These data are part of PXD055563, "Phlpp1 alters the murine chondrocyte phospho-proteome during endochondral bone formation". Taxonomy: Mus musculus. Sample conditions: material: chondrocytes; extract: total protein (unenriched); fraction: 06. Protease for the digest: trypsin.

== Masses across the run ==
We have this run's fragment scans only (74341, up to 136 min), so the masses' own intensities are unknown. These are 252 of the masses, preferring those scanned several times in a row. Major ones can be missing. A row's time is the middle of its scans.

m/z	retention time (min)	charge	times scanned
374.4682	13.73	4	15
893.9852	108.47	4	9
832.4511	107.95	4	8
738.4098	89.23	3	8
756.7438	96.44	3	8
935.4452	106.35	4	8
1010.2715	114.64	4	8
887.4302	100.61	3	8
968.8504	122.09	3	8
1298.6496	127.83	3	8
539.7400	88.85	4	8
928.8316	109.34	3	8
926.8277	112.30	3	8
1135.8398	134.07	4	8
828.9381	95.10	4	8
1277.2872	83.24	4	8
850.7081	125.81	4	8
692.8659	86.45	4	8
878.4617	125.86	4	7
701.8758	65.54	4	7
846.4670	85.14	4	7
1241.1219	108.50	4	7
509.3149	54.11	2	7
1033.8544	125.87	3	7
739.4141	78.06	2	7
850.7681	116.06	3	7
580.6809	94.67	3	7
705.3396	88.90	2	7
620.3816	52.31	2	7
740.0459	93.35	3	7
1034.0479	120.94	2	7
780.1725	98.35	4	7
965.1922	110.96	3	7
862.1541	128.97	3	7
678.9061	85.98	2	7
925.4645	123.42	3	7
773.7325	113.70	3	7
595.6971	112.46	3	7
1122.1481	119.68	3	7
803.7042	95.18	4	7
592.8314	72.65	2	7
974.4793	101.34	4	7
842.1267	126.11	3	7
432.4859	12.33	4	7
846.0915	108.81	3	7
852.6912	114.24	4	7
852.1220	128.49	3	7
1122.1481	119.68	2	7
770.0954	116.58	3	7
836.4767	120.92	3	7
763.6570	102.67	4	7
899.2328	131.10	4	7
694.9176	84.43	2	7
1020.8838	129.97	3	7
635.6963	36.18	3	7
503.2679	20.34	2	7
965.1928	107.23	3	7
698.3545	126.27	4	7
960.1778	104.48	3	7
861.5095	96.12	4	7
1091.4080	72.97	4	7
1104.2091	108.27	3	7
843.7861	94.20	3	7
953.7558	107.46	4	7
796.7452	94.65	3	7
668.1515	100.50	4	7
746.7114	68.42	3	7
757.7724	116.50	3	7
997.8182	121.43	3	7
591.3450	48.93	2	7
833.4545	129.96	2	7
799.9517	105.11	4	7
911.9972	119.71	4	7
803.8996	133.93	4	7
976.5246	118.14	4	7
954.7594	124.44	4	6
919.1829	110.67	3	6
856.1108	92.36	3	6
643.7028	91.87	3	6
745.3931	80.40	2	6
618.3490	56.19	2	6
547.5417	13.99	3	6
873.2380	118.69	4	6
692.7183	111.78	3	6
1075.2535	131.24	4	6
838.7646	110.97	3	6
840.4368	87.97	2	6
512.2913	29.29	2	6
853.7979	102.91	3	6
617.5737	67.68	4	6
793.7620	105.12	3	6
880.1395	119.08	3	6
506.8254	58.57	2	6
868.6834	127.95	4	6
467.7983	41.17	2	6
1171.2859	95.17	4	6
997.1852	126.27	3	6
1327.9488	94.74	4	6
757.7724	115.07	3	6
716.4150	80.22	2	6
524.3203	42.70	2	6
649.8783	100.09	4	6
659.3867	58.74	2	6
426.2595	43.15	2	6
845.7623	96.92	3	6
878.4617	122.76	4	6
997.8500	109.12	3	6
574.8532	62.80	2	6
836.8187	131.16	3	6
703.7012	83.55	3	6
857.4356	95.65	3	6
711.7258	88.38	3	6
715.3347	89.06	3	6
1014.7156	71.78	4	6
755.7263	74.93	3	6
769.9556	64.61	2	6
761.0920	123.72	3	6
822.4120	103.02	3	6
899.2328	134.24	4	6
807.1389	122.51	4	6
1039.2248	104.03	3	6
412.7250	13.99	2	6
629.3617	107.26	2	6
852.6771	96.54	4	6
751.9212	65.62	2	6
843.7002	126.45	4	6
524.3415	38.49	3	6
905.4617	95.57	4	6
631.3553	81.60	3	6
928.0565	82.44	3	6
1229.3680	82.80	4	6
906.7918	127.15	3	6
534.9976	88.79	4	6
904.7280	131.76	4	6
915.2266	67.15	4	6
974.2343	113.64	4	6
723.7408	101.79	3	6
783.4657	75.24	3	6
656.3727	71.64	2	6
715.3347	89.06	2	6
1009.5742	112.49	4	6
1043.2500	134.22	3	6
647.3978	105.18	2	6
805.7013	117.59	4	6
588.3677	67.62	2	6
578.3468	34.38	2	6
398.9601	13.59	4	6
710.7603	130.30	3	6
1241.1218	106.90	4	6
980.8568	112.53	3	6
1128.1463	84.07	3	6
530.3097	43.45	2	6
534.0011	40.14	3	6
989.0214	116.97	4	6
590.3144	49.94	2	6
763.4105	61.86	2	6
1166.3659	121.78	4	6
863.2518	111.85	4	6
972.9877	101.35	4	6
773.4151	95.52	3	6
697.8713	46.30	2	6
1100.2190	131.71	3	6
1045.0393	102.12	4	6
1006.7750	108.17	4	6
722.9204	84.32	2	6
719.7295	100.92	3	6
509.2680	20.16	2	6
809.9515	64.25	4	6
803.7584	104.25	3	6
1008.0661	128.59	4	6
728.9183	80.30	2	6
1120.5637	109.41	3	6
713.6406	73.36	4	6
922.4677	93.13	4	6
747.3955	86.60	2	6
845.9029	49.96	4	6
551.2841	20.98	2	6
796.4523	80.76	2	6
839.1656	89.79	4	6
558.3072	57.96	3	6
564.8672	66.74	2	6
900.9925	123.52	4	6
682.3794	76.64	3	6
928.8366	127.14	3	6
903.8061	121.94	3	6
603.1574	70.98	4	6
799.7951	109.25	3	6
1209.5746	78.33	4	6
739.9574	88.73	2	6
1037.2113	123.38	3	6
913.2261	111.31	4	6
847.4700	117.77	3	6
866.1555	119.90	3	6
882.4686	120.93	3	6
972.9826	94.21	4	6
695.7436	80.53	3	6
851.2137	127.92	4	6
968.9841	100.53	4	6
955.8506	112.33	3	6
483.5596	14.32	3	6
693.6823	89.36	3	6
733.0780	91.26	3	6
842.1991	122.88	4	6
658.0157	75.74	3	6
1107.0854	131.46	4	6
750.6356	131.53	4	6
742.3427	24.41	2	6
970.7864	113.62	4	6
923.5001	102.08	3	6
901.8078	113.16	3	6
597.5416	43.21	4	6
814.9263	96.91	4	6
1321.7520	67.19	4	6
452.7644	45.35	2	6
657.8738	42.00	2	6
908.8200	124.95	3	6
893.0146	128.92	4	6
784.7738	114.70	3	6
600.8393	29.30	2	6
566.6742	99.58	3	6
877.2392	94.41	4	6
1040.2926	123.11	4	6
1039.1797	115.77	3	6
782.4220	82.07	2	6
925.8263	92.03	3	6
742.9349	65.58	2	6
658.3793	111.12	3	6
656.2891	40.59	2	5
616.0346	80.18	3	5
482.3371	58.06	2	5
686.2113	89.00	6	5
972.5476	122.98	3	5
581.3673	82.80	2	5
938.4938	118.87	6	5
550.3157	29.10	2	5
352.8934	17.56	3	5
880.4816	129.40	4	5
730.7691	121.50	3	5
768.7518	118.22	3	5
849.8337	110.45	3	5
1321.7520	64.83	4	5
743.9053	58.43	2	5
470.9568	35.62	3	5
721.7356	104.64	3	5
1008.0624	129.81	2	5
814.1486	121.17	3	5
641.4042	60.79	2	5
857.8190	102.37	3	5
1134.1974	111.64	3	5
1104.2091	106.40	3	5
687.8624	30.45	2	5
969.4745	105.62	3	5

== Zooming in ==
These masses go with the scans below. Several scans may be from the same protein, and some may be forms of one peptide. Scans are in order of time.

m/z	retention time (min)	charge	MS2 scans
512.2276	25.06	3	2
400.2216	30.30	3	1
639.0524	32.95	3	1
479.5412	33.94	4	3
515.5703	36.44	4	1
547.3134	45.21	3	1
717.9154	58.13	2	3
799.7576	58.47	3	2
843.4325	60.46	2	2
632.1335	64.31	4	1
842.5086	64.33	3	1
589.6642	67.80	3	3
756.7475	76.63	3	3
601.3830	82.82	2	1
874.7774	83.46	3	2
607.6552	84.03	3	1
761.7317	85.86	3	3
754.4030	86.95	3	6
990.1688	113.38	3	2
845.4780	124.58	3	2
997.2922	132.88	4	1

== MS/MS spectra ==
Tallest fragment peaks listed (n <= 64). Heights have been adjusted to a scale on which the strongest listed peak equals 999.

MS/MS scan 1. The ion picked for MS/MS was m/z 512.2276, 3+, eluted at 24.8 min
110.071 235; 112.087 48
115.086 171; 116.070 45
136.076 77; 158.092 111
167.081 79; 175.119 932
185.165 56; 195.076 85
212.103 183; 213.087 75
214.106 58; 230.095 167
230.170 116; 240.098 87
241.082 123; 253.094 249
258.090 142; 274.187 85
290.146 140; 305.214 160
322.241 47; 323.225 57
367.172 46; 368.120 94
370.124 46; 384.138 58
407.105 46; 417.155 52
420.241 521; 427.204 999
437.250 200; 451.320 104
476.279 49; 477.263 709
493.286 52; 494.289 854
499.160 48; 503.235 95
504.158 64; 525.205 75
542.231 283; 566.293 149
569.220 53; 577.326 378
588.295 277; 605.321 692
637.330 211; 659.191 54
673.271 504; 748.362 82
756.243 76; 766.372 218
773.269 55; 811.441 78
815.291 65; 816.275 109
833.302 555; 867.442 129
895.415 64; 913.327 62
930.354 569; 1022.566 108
Putative peptide: [TMTpro]-DGQPC[Carbamidomethyl]MDHDR, probability 0.99
From: Leucine--tRNA ligase, cytoplasmic (Lars1, Q8BMJ2)
Marked peaks: 110.07 (imm(H)); 112.09 (imm(R-NH3)); 158.09 (y1-NH3); 175.12 (y1); 214.11 (y3++); 230.10 (int(PC[Carbamidomethyl]-CO)); 253.09 (int(DH)); 258.09 (int(PC[Carbamidomethyl])); 290.15 (y2); 305.21 (cleaved tag); 368.12 (int(DHD)); 407.11 (int(C[Carbamidomethyl]MD)); 417.16 (y6++); 420.24 (b1); 427.20 (y3); 477.26 (b2); 499.16 (int(MDHD)); 504.16 (int(PC[Carbamidomethyl]MD)); 525.21 (y4-NH3); 542.23 (y4); 577.33 (a3); 588.30 (b3-NH3); 605.32 (b3); 673.27 (y5); 756.24 (int(PC[Carbamidomethyl]MDHD)); 815.29 (y6-H2O); 816.28 (y6-NH3); 833.30 (y6); 913.33 (y7-NH3); 930.35 (y7)

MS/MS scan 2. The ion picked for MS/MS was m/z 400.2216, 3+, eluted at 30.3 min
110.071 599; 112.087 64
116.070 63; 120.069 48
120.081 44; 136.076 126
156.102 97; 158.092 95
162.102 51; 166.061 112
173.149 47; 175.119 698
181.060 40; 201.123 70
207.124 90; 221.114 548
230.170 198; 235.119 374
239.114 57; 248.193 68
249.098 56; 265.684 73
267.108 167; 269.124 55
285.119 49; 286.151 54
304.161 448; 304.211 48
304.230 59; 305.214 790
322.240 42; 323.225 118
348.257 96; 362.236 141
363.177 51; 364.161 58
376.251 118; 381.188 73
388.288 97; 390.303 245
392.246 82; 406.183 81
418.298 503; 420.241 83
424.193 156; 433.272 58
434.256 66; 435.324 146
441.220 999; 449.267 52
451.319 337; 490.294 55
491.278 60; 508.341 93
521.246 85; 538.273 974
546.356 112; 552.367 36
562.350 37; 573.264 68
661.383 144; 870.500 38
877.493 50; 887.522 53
Putative peptide: [TMTpro]-LQDPHER, probability 0.99
From: SWI/SNF-related matrix-associated actin-dependent regulator of chromatin subfamily D member 1 (Smarcd1, Q61466)
Marked peaks: 110.07 (imm(H)); 112.09 (imm(R-NH3)); 158.09 (y1-NH3); 175.12 (y1); 207.12 (int(PH-CO)); 221.11 (y3++); 235.12 (int(PH)); 239.11 (int(HE-CO)); 249.10 (int(HE-H2O)); 267.11 (int(HE)); 286.15 (y2-H2O); 304.16 (y2); 305.21 (cleaved tag); 364.16 (int(PHE)); 390.30 (a1); 418.30 (b1); 424.19 (y3-NH3); 441.22 (y3); 521.25 (y4-NH3); 538.27 (y4); 546.36 (b2); 661.38 (b3)

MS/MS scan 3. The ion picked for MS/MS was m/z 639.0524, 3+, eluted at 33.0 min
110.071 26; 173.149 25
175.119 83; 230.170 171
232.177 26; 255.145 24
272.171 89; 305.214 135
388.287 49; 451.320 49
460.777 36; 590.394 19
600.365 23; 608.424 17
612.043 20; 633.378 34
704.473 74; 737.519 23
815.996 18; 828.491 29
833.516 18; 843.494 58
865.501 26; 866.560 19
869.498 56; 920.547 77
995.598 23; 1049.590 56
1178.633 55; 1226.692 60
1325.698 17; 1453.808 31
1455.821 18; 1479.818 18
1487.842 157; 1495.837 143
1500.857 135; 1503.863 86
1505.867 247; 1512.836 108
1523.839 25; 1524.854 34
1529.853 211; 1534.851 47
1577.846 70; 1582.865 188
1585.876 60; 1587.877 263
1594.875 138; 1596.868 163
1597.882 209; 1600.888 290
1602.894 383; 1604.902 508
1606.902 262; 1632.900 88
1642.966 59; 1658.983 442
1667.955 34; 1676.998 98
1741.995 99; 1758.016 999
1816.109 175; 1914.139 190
Putative peptide: [TMTpro]-K[TMTpro]EESEK[TMTpro]PR, probability 0.90
From: Chromobox protein homolog 1 (Cbx1, P83917)
Marked peaks: 175.12 (y1); 255.15 (y2-NH3); 272.17 (y2); 305.21 (cleaved tag); 460.78 (y5++); 633.38 (precursor-NH3+++); 704.47 (y3); 737.52 (b1); 833.52 (y4); 866.56 (b2); 920.55 (y5); 995.60 (b3); 1049.59 (y6); 1178.63 (y7)

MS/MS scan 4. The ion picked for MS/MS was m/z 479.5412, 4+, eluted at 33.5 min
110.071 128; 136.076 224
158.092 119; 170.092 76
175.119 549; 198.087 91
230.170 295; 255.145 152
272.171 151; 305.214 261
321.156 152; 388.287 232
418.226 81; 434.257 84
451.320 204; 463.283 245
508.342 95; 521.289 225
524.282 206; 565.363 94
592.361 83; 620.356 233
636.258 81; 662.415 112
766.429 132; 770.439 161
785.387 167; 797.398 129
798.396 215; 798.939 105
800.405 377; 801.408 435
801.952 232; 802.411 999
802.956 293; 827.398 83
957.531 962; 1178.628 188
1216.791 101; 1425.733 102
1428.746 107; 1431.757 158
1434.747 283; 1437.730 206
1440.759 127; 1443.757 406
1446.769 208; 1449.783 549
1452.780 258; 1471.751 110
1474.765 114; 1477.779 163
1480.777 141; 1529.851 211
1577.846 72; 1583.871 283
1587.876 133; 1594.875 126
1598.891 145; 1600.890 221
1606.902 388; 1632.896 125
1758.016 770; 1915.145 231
Same neutral mass as scan 3, in a different charge state. Shared peaks include scan 3's y1, y2 and y7.
Putative peptide: [TMTpro]-K[TMTpro]EESEK[TMTpro]PR, probability 0.90
From: Chromobox protein homolog 1 (Cbx1, P83917)
Marked peaks: 158.09 (y1-NH3); 175.12 (y1); 255.15 (y2-NH3); 272.17 (y2); 305.21 (cleaved tag); 1178.63 (y7); 1915.15 (precursor)

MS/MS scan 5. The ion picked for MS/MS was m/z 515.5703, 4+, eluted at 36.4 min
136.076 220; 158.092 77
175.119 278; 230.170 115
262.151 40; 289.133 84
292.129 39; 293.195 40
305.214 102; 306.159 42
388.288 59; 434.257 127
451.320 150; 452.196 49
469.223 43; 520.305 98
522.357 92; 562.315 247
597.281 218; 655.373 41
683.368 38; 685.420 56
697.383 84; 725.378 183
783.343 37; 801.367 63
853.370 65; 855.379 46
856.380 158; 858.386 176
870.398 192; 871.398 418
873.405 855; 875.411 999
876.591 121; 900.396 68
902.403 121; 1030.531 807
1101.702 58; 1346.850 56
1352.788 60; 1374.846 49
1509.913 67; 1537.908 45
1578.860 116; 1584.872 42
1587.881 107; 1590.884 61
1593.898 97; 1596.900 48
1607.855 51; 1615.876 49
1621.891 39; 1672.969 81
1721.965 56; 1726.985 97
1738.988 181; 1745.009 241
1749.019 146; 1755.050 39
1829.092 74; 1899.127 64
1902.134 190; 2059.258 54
Putative peptide: [TMTpro]-RK[TMTpro]PQQQYAK[TMTpro], probability 0.90
From: Thioredoxin-related transmembrane protein 1 (Tmx1, Q8VBT0)
Marked peaks: 136.08 (imm(Y)); 305.21 (cleaved tag); 451.32 (y1); 522.36 (y2); 685.42 (y3); 876.59 (b2-NH3); 1101.70 (b4-NH3); 1346.85 (a6); 1374.85 (b6); 1509.91 (a7); 1537.91 (b7); 2059.26 (precursor)

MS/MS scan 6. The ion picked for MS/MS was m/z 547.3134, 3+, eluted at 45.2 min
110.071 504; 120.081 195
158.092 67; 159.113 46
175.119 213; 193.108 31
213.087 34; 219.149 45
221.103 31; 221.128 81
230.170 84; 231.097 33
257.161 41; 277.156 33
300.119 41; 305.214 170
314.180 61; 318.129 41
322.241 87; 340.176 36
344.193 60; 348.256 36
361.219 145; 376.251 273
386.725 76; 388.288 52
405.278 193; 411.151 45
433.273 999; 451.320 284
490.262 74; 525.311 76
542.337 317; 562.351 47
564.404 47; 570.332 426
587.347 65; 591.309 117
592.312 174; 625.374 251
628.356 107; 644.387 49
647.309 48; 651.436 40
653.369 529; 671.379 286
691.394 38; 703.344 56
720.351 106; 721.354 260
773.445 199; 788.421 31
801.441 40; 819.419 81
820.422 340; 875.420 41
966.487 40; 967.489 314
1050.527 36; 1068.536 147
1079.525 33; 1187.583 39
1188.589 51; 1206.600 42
Putative peptide: [TMTpro]-APNSNNSSIK[TMTpro], probability 0.99
From: Mitochondrial inner membrane protein OXA1L (Oxa1l, Q8BGA9)
Marked peaks: 305.21 (cleaved tag); 348.26 (a1); 376.25 (b1); 451.32 (y1); 564.40 (y2); 587.35 (b3); 651.44 (y3); 788.42 (b5)
Probably co-isolated: [TMTpro]-QHTFVETESVR (3+), giving 175.12 (y1); 361.22 (y3); 490.26 (y4); 570.33 (b2); 591.31 (y5); 671.38 (b3); 720.35 (y6); 819.42 (y7); 966.49 (y8)

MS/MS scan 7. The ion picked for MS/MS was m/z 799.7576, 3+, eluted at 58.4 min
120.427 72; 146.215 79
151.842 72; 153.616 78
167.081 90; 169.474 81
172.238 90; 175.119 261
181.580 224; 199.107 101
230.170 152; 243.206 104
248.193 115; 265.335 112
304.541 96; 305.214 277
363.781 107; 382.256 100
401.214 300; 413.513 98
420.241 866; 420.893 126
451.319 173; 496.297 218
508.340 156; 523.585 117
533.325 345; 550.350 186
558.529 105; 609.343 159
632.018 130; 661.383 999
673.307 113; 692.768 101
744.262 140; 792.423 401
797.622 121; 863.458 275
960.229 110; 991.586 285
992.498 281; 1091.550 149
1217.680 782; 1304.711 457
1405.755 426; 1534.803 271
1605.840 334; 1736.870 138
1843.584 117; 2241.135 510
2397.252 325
Putative peptide: [TMTpro]-DIQMAETSPEGTK[TMTpro]PER, probability 0.99
From: ATPase MORC2A (Morc2a, Q69ZX6)
Marked peaks: 175.12 (y1); 305.21 (cleaved tag); 401.21 (y3); 420.24 (b1); 496.30 (y6++); 533.33 (b2); 609.34 (y8++); 661.38 (b3); 792.42 (b4); 863.46 (b5); 991.59 (y6); 992.50 (b6); 1217.68 (y8); 1304.71 (y9); 1405.76 (y10); 1534.80 (y11); 1605.84 (y12); 1736.87 (y13); 2397.25 (precursor)

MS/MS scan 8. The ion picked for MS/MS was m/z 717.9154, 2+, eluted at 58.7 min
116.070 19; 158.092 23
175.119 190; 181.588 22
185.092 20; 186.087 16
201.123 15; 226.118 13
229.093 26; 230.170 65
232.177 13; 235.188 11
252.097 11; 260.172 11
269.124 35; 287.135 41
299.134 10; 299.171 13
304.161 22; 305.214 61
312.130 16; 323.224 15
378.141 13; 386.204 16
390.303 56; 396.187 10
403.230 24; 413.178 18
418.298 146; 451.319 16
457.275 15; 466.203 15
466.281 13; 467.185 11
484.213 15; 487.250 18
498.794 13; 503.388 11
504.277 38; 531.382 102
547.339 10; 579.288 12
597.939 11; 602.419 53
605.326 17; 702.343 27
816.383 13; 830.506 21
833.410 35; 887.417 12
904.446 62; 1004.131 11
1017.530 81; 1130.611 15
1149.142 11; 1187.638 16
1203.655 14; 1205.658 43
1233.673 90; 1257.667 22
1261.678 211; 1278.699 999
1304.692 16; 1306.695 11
Putative peptide: [TMTpro]-LIANNTTVER, probability 0.99
From: Actin-like protein 6A (Actl6a, Q9Z2N8)
Marked peaks: 158.09 (y1-NH3); 175.12 (y1); 287.14 (y2-NH3); 299.17 (int(IAN)); 304.16 (y2); 305.21 (cleaved tag); 386.20 (y3-NH3); 390.30 (a1); 403.23 (y3); 418.30 (b1); 487.25 (y4-NH3); 503.39 (a2); 504.28 (y4); 531.38 (b2); 602.42 (b3); 605.33 (y5); 702.34 (y6-NH3); 816.38 (y7-NH3); 830.51 (b5); 833.41 (y7); 887.42 (y8-NH3); 904.45 (y8); 1017.53 (y9)

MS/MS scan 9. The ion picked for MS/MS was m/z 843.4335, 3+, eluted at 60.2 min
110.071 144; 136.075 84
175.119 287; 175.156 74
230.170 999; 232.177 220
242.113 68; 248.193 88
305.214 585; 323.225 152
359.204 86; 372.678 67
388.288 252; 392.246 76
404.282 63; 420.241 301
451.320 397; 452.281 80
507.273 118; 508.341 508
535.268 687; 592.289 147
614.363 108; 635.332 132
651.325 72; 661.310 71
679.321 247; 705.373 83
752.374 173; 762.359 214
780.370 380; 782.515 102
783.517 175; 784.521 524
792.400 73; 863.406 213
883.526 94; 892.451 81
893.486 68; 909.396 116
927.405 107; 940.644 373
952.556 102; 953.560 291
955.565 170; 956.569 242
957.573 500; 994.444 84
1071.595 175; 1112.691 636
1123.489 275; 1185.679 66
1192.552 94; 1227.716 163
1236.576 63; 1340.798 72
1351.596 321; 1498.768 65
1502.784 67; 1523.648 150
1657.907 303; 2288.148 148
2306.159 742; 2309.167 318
Putative peptide: [TMTpro]-DDGSTM[Oxidation]MEIDGDK[TMTpro]GK[TMTpro] with an M+1 precursor, probability 0.98
From: Actin-like protein 6A (Actl6a, Q9Z2N8)
Marked peaks: 305.21 (cleaved tag); 392.25 (a1); 420.24 (b1); 451.32 (y1); 507.27 (a2); 508.34 (y2); 535.27 (b2); 592.29 (b3); 614.36 (y6++); 651.33 (a4); 661.31 (b4-H2O); 679.32 (b4); 752.37 (a5); 762.36 (b5-H2O); 780.37 (b5); 863.41 (b6-CH4SO); 909.40 (b6-H2O); 927.41 (b6); 940.64 (y3); 994.44 (b7-CH4SO); 1112.69 (y5); 1123.49 (b8-CH4SO); 1227.72 (y6); 1236.58 (b9-CH4SO); 1340.80 (y7); 1351.60 (b10-CH4SO); 1523.65 (b12-CH4SO)

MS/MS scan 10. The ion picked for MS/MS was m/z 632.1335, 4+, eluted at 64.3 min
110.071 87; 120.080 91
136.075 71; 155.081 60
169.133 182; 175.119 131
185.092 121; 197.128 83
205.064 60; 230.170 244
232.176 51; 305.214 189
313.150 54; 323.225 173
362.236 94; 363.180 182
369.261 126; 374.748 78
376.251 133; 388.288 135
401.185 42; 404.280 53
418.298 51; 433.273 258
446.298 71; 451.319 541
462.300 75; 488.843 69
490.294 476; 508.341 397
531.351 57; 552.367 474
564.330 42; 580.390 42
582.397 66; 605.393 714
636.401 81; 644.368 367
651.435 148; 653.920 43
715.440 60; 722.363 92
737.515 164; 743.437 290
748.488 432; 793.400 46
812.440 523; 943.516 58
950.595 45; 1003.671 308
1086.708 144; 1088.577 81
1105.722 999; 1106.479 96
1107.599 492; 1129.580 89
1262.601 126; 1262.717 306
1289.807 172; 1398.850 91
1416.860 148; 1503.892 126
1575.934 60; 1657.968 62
Putative peptide: [TMTpro]-K[TMTpro]PGLTPSQSATTPVTK[TMTpro], probability 0.99
From: CTTNBP2 N-terminal-like protein (Cttnbp2nl, Q99LJ0)
Marked peaks: 305.21 (cleaved tag); 313.15 (int(PSQ)); 369.26 (b1++); 374.75 (y4++); 446.30 (b3++); 451.32 (y1); 552.37 (y2); 636.40 (b7-H2O++); 651.44 (y3); 737.52 (b1); 748.49 (y4); 1105.72 (b5); 1289.81 (b7); 1575.93 (b10)

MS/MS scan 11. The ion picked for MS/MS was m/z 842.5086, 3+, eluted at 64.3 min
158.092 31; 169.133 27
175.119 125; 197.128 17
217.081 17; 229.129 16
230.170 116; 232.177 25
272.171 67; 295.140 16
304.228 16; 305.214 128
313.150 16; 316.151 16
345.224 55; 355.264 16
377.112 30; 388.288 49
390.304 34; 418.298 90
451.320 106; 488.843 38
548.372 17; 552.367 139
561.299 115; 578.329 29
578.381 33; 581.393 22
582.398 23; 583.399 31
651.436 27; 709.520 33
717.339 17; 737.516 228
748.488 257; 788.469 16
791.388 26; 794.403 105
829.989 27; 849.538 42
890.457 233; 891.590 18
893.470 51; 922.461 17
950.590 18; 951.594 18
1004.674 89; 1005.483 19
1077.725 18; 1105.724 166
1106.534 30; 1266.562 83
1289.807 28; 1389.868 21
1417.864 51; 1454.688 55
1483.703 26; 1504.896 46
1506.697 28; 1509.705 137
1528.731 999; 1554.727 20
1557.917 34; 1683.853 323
The same neutral mass as scan 10, in a different charge state and at about the same time. Recurring here: scan 10's b1, b5, b7, y1, y2, y3 and y4.
Putative peptide: [TMTpro]-K[TMTpro]PGLTPSQSATTPVTK[TMTpro], probability 0.99
From: CTTNBP2 N-terminal-like protein (Cttnbp2nl, Q99LJ0)
Marked peaks: 295.14 (int(PSQ-H2O)); 305.21 (cleaved tag); 313.15 (int(PSQ)); 451.32 (y1); 552.37 (y2); 651.44 (y3); 709.52 (a1); 737.52 (b1); 748.49 (y4); 788.47 (b10++); 829.99 (b11-H2O++); 849.54 (y5); 891.59 (b3); 950.59 (y6); 951.59 (y6 13C); 1004.67 (b4); 1077.73 (a5); 1105.72 (b5); 1289.81 (b7); 1389.87 (a8); 1417.86 (b8); 1504.90 (b9); 1557.92 (b10-H2O)
Probably co-isolated: [TMTpro]-LC[Carbamidomethyl]TDVTESEVAR (2+), giving 175.12 (y1); 345.22 (y3); 561.30 (y5); 578.33 (b2); 791.39 (y7); 794.40 (b4); 890.46 (y8); 893.47 (b5); 1005.48 (y9); 1106.53 (y10); 1266.56 (y11)

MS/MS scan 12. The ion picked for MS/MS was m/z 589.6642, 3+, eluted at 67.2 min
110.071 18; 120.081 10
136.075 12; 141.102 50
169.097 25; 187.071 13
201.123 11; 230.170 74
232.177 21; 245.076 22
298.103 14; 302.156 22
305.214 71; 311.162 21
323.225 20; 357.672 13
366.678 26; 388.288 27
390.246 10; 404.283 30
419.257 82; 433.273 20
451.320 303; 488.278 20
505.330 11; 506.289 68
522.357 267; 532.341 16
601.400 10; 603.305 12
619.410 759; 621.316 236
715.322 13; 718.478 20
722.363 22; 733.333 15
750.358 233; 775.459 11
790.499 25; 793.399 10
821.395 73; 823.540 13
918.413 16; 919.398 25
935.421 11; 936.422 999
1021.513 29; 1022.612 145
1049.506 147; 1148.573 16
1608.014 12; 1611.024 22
Putative peptide: [TMTpro]-NSDEADLVPAK[TMTpro], probability 0.99
From: Chromobox protein homolog 1 (Cbx1, P83917)
Marked peaks: 141.10 (int(PA-CO)); 169.10 (int(PA)); 187.07 (int(AD)); 245.08 (int(DE)); 305.21 (cleaved tag); 419.26 (b1); 451.32 (y1); 488.28 (b2-H2O); 505.33 (y2-NH3); 506.29 (b2); 522.36 (y2); 601.40 (y3-H2O); 603.31 (b3-H2O); 619.41 (y3); 621.32 (b3); 718.48 (y4); 722.36 (a4); 733.33 (b4-NH3); 750.36 (b4); 793.40 (a5); 821.40 (b5); 918.41 (b6-H2O); 919.40 (b6-NH3); 936.42 (b6); 1021.51 (a7); 1049.51 (b7); 1148.57 (b8)

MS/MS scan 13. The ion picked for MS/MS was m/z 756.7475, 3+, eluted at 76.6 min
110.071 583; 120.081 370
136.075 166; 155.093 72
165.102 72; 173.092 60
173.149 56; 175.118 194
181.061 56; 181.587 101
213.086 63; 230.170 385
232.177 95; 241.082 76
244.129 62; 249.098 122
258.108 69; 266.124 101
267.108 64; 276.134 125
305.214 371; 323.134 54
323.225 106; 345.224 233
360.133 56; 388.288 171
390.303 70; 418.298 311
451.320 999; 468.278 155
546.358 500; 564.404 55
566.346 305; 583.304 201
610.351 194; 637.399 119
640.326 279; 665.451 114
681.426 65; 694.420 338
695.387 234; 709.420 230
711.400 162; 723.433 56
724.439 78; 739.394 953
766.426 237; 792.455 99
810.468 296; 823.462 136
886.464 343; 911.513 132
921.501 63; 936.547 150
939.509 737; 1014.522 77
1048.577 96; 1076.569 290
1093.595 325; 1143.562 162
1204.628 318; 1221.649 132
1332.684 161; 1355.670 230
Putative peptide: [TMTpro]-LQYTEHQQLEGWK[TMTpro], probability 0.99
From: Upstream-binding protein 1 (Ubp1, Q811S7)
Marked peaks: 110.07 (imm(H)); 136.08 (imm(Y)); 249.10 (int(EH-H2O)); 266.12 (int(HQ)); 267.11 (int(EH)); 305.21 (cleaved tag); 390.30 (a1); 418.30 (b1); 451.32 (y1); 546.36 (b2); 637.40 (y2); 681.43 (a3); 694.42 (y3); 709.42 (b3); 792.46 (b4-H2O); 810.47 (b4); 823.46 (y4); 911.51 (a5); 921.50 (b5-H2O); 936.55 (y5); 939.51 (b5); 1048.58 (a6); 1076.57 (b6); 1204.63 (b7); 1332.68 (b8)

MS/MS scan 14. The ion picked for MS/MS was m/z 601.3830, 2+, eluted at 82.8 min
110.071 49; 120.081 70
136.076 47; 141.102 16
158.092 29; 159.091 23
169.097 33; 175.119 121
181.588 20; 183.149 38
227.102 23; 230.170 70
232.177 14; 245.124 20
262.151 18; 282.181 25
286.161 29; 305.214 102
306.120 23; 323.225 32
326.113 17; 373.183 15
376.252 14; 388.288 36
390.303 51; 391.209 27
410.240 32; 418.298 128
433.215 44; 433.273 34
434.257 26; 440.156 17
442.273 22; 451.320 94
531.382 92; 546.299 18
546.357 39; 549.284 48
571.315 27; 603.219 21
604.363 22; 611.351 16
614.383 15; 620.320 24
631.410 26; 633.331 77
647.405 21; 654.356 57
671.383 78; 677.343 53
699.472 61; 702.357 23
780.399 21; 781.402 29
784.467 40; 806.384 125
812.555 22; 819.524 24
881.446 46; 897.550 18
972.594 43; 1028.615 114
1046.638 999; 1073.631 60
Putative peptide: [TMTpro]-IIPALQSR, probability 0.99
From: Replication factor C subunit 5 (Rfc5, Q9D0F6)
Marked peaks: 158.09 (y1-NH3); 175.12 (y1); 245.12 (y2-NH3); 262.15 (y2); 282.18 (int(IPA)); 305.21 (cleaved tag); 373.18 (y3-NH3); 390.30 (a1); 410.24 (int(PALQ)); 418.30 (b1); 531.38 (b2); 654.36 (y6-NH3); 671.38 (y6); 699.47 (b4); 784.47 (y7); 812.56 (b5)

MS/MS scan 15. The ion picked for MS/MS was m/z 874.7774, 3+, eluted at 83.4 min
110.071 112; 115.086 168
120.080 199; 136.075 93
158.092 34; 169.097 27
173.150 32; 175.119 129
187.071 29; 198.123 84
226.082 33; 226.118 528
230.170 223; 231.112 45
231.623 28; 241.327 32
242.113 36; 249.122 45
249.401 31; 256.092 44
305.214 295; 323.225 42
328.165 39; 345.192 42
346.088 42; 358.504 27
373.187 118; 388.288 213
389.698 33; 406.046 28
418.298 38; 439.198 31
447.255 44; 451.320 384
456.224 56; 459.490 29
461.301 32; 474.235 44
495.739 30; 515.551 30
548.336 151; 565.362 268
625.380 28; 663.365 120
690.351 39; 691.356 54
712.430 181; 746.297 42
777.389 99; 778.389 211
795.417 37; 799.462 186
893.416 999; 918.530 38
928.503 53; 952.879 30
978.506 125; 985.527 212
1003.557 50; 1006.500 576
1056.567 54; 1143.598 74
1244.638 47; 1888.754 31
Putative peptide: DK[TMTpro]DDDLPQFTSAGESFNK[TMTpro], probability 0.99
From: Cytosol aminopeptidase (Lap3, Q9CPY7)
Marked peaks: 120.08 (imm(F)); 187.07 (int(GE)); 198.12 (int(PQ-CO)); 226.12 (int(PQ)); 231.11 (int(FT-H2O)); 249.12 (int(FT)); 305.21 (cleaved tag); 346.09 (int(DDD)); 373.19 (int(PQF)); 389.70 (b4++); 451.32 (y1); 474.24 (int(PQFT)); 548.34 (b2); 565.36 (y2); 663.37 (b3); 712.43 (y3); 778.39 (b4); 799.46 (y4); 893.42 (b5); 928.50 (y5); 978.51 (a6); 985.53 (y6); 1006.50 (b6); 1056.57 (y7); 1143.60 (y8); 1244.64 (y9)

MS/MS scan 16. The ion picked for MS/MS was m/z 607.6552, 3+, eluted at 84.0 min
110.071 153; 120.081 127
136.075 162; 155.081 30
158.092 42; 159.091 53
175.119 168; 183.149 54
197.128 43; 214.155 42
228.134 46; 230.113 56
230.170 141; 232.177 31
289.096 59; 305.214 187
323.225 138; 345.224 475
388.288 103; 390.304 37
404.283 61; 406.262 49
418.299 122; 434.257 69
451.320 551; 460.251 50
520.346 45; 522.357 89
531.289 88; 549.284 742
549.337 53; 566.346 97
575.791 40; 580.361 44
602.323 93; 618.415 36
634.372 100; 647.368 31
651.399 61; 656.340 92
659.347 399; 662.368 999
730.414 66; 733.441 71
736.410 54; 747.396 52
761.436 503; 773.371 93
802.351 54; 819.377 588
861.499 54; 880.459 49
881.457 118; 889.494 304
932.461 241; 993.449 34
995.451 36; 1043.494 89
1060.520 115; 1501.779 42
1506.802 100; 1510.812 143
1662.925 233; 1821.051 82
Putative peptide: [TMTpro]-EDLVQIC[Carbamidomethyl]GAADGIR, probability 0.99
From: Upstream-binding protein 1 (Ubp1, Q811S7)
Marked peaks: 158.09 (y1-NH3); 175.12 (y1); 228.13 (int(VQ)); 289.10 (int(C[Carbamidomethyl]GA)); 305.21 (cleaved tag); 345.22 (y3); 406.26 (a1); 434.26 (b1); 460.25 (y4); 531.29 (y5); 549.28 (b2); 602.32 (y6); 634.37 (a3); 659.35 (y7); 662.37 (b3); 733.44 (a4); 761.44 (b4); 802.35 (y8-NH3); 819.38 (y8); 861.50 (a5); 889.49 (b5); 932.46 (y9); 1043.49 (y10-NH3); 1060.52 (y10)

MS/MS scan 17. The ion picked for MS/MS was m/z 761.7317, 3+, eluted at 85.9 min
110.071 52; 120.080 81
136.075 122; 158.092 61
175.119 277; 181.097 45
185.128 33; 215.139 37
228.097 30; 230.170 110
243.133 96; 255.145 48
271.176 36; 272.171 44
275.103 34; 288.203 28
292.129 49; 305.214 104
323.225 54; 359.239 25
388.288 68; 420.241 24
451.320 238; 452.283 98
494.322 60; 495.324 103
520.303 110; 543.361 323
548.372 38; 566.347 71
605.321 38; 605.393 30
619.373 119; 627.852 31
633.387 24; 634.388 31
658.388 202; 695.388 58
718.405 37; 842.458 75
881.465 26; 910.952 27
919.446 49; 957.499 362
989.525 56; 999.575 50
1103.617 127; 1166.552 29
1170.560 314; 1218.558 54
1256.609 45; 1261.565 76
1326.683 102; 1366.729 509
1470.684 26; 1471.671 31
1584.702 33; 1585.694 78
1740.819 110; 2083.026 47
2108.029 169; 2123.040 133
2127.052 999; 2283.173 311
Putative peptide: [TMTpro]-GTGVVTSVPSDSPDDLAALR with a sodium ion in place of a proton (+21.982 Da) (unlocalised), probability 0.40; something else, probability 0.60
From: Leucine--tRNA ligase, cytoplasmic (Lars1, Q8BMJ2), if the peptide is right
Marked peaks: 158.09 (y1-NH3); 175.12 (y1); 271.18 (y2-NH3); 288.20 (y2); 305.21 (cleaved tag); 359.24 (y3); 520.30 (b3); 543.36 (y5); 619.37 (b4); 658.39 (y6); 910.95 (y18++); 957.50 (y9); 1261.57 (y12-NH3); 1326.68 (b11); 1740.82 (b15); 2283.17 (precursor)

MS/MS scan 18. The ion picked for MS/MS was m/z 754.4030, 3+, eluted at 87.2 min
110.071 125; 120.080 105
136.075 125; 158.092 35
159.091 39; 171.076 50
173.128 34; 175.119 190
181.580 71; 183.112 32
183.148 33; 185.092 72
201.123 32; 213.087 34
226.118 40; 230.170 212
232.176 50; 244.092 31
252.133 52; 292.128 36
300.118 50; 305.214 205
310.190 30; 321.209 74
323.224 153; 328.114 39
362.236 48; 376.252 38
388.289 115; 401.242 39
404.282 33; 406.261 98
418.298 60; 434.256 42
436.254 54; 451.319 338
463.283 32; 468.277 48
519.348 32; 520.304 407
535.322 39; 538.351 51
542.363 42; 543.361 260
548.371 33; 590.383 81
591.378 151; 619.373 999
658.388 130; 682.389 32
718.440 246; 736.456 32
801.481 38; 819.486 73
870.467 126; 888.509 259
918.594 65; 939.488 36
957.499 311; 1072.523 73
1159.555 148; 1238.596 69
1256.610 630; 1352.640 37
Putative peptide: [TMTpro]-GTGVVTSVPSDSPDDLAALR, probability 0.99
From: Leucine--tRNA ligase, cytoplasmic (Lars1, Q8BMJ2)
Marked peaks: 158.09 (y1-NH3); 173.13 (int(VT-CO)); 175.12 (y1); 183.11 (int(VT-H2O)); 185.09 (int(PS)); 201.12 (int(VT)); 213.09 (int(PD)); 300.12 (int(PSD)); 305.21 (cleaved tag); 328.11 (int(PDD)); 362.24 (b1); 463.28 (b2); 520.30 (b3); 543.36 (y5); 591.38 (a4); 619.37 (b4); 658.39 (y6); 718.44 (b5); 801.48 (b6-H2O); 819.49 (b6); 870.47 (y8); 888.51 (b7-H2O); 939.49 (y9-H2O); 957.50 (y9); 1072.52 (y10); 1159.56 (y11); 1238.60 (y12-H2O); 1256.61 (y12)

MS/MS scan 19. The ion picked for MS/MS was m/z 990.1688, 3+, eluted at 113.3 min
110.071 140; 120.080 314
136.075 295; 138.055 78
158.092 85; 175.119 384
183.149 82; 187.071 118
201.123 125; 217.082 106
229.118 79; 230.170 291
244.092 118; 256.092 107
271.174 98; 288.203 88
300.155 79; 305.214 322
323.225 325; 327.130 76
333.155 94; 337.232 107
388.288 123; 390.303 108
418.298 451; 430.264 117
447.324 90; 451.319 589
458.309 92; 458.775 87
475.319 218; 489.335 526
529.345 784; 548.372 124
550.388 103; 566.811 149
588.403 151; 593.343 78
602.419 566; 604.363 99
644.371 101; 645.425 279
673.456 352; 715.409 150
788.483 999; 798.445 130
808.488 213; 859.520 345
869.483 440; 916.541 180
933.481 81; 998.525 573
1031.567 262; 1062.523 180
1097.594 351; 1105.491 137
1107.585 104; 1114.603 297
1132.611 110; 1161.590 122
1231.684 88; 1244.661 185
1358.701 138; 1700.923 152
Putative peptide: [TMTpro]-LALADAGDTVEDANFVEAM[Oxidation]ADAGILR, probability 0.99
From: Leucine--tRNA ligase, cytoplasmic (Lars1, Q8BMJ2)
Marked peaks: 120.08 (imm(F)); 158.09 (y1-NH3); 175.12 (y1); 187.07 (int(AD)); 201.12 (int(TV)); 217.08 (int(DT)); 229.12 (int(VE)); 244.09 (int(DAG)); 271.17 (y2-NH3); 288.20 (y2); 300.16 (int(LAD)); 305.21 (cleaved tag); 333.16 (int(ANF)); 390.30 (a1); 418.30 (b1); 458.31 (y4); 489.34 (b2); 529.35 (y5); 602.42 (b3); 644.37 (y6); 673.46 (b4); 715.41 (y7); 788.48 (b5); 798.45 (y8-CH4SO); 859.52 (b6); 869.48 (y9-CH4SO); 916.54 (b7); 933.48 (y9); 998.53 (y10-CH4SO); 1031.57 (b8); 1062.52 (y10); 1097.59 (y11-CH4SO); 1114.60 (b9-H2O); 1132.61 (b9); 1161.59 (y11); 1231.68 (b10); 1244.66 (y12-CH4SO); 1358.70 (y13-CH4SO)

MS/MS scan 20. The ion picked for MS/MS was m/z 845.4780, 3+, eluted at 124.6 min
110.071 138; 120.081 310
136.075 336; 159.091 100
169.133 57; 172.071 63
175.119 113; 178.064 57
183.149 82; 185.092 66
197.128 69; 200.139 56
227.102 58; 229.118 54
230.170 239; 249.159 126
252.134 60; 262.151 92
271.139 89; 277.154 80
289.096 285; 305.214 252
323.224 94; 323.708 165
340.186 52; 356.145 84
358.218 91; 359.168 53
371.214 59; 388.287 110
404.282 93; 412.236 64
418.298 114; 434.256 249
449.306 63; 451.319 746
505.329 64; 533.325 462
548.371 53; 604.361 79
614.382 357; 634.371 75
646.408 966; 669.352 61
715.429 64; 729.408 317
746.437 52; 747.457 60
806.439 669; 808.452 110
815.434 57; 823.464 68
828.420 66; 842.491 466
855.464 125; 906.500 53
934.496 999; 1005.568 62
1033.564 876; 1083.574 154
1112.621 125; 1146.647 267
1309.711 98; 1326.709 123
Putative peptide: [TMTpro]-EVIC[Carbamidomethyl]QVLYLGNVIDYK[TMTpro], probability 0.99
From: OX-2 membrane glycoprotein (Cd200, O54901)
Marked peaks: 136.08 (imm(Y)); 172.07 (int(GN)); 229.12 (int(ID)); 249.16 (int(LY-CO)); 271.14 (int(GNV)); 277.15 (int(LY)); 289.10 (int(C[Carbamidomethyl]Q)); 305.21 (cleaved tag); 434.26 (b1); 451.32 (y1); 505.33 (a2); 533.33 (b2); 614.38 (y2); 646.41 (b3); 729.41 (y3); 806.44 (b4); 842.49 (y4); 906.50 (a5); 934.50 (b5); 1005.57 (a6); 1033.56 (b6); 1112.62 (y7); 1146.65 (b7); 1309.71 (b8)

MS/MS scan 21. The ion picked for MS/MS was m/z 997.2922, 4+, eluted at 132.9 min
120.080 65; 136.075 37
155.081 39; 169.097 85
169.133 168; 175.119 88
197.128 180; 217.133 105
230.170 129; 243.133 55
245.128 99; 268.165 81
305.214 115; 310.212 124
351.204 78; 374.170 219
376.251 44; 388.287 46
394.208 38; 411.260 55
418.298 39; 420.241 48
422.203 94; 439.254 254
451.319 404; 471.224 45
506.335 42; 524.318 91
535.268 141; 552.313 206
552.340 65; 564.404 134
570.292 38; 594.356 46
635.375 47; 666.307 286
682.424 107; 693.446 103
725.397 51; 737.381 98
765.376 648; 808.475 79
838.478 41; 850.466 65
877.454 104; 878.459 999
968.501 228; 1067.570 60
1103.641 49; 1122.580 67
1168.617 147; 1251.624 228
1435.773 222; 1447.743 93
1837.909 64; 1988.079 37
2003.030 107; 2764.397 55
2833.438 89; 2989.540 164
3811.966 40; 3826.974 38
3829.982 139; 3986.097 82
Putative peptide: [TMTpro]-DDMVLPFEPVPVLEIPGIGN[Deamidated]LPAVTVC[Carbamidomethyl]DELK[TMTpro], probability 0.70; [TMTpro]-DDMVLPFEPVPVLEIPGIGNLPAVTVC[Carbamidomethyl]DELK[TMTpro] with an M+1 precursor, probability 0.20
The 1 Da shift has two readings: isotope or deamidation.
From: Leucine--tRNA ligase, cytoplasmic (Lars1, Q8BMJ2)
Marked peaks, assuming the first: 120.08 (imm(F)); 155.08 (int(PG)); 169.10 (int(PA)); 169.13 (int(PV-CO)); 197.13 (int(PV)); 217.13 (int(PF-CO)); 243.13 (int(LE)); 245.13 (int(PF)); 268.17 (int(IPG)); 305.21 (cleaved tag); 310.21 (int(VLP)); 374.17 (int(PFE)); 420.24 (b1); 439.25 (int(PVLE)); 451.32 (y1); 471.22 (int(PFEP)); 506.34 (int(PVPVL)); 535.27 (b2); 552.34 (int(PVLEI)); 564.40 (y2); 570.29 (int(PFEPV)); 635.38 (int(PVPVLE)); 666.31 (b3); 693.45 (y3); 737.38 (a4); 765.38 (b4); 808.48 (y4); 850.47 (a5); 878.46 (b5); 968.50 (y5); 1067.57 (y6); 1122.58 (b7); 1168.62 (y7); 1251.62 (b8); 1435.77 (y10); 1447.74 (b10); 1988.08 (y16)

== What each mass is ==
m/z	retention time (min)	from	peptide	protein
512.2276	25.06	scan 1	[TMTpro]-DGQPC[Carbamidomethyl]MDHDR	Lars1
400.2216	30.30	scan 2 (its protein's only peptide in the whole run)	[TMTpro]-LQDPHER	Smarcd1 (rests on one peptide)
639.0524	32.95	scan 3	[TMTpro]-K[TMTpro]EESEK[TMTpro]PR	Cbx1
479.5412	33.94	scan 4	[TMTpro]-K[TMTpro]EESEK[TMTpro]PR	Cbx1
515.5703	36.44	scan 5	[TMTpro]-RK[TMTpro]PQQQYAK[TMTpro]	Tmx1
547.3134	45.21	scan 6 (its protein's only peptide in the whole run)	[TMTpro]-APNSNNSSIK[TMTpro]	Oxa1l (rests on one peptide)
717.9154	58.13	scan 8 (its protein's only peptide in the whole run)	[TMTpro]-LIANNTTVER	Actl6a (rests on one peptide)
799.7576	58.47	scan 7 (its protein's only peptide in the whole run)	[TMTpro]-DIQMAETSPEGTK[TMTpro]PER	Morc2a (rests on one peptide)
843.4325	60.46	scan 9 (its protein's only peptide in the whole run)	[TMTpro]-DDGSTM[Oxidation]MEIDGDK[TMTpro]GK[TMTpro] with an M+1 precursor	Actl6a (rests on one peptide)
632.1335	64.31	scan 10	[TMTpro]-K[TMTpro]PGLTPSQSATTPVTK[TMTpro]	Cttnbp2nl
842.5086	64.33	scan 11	[TMTpro]-K[TMTpro]PGLTPSQSATTPVTK[TMTpro]	Cttnbp2nl
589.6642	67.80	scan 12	[TMTpro]-NSDEADLVPAK[TMTpro]	Cbx1
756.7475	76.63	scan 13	[TMTpro]-LQYTEHQQLEGWK[TMTpro]	Ubp1
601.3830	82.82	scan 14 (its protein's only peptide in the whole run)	[TMTpro]-IIPALQSR	Rfc5 (rests on one peptide)
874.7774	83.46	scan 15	DK[TMTpro]DDDLPQFTSAGESFNK[TMTpro]	Lap3
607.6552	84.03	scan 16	[TMTpro]-EDLVQIC[Carbamidomethyl]GAADGIR	Ubp1
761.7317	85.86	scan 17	[TMTpro]-GTGVVTSVPSDSPDDLAALR + a sodium ion in place of a proton (+21.982 Da) (site open) (only a guess)	Lars1, if the peptide is right
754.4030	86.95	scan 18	[TMTpro]-GTGVVTSVPSDSPDDLAALR	Lars1
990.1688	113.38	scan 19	[TMTpro]-LALADAGDTVEDANFVEAM[Oxidation]ADAGILR	Lars1
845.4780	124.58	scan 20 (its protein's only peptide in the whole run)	[TMTpro]-EVIC[Carbamidomethyl]QVLYLGNVIDYK[TMTpro]	Cd200 (rests on one peptide)
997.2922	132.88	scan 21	[TMTpro]-DDMVLPFEPVPVLEIPGIGN[Deamidated]LPAVTVC[Carbamidomethyl]DELK[TMTpro] (uncertain)	Lars1

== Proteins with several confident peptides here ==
- Scans 1, 18, 19 and 21: 4 peptides of Leucine--tRNA ligase, cytoplasmic (Lars1, Q8BMJ2). These scans cover residues 246-255, 387-406, 422-452 and 743-768 of its 1178 residues. Scan 17 may belong here too.
- Scans 3, 4 and 12: 2 peptides of Chromobox protein homolog 1 (Cbx1, P83917). These scans cover residues 104-111 and 140-150 of its 185 residues.
- Scans 8 and 9: 2 peptides of Actin-like protein 6A (Actl6a, Q9Z2N8). These scans cover residues 48-62 and 380-389 of its 429 residues.
- Scans 13 and 16: 2 peptides of Upstream-binding protein 1 (Ubp1, Q811S7). These scans cover residues 126-138 and 403-416 of its 540 residues.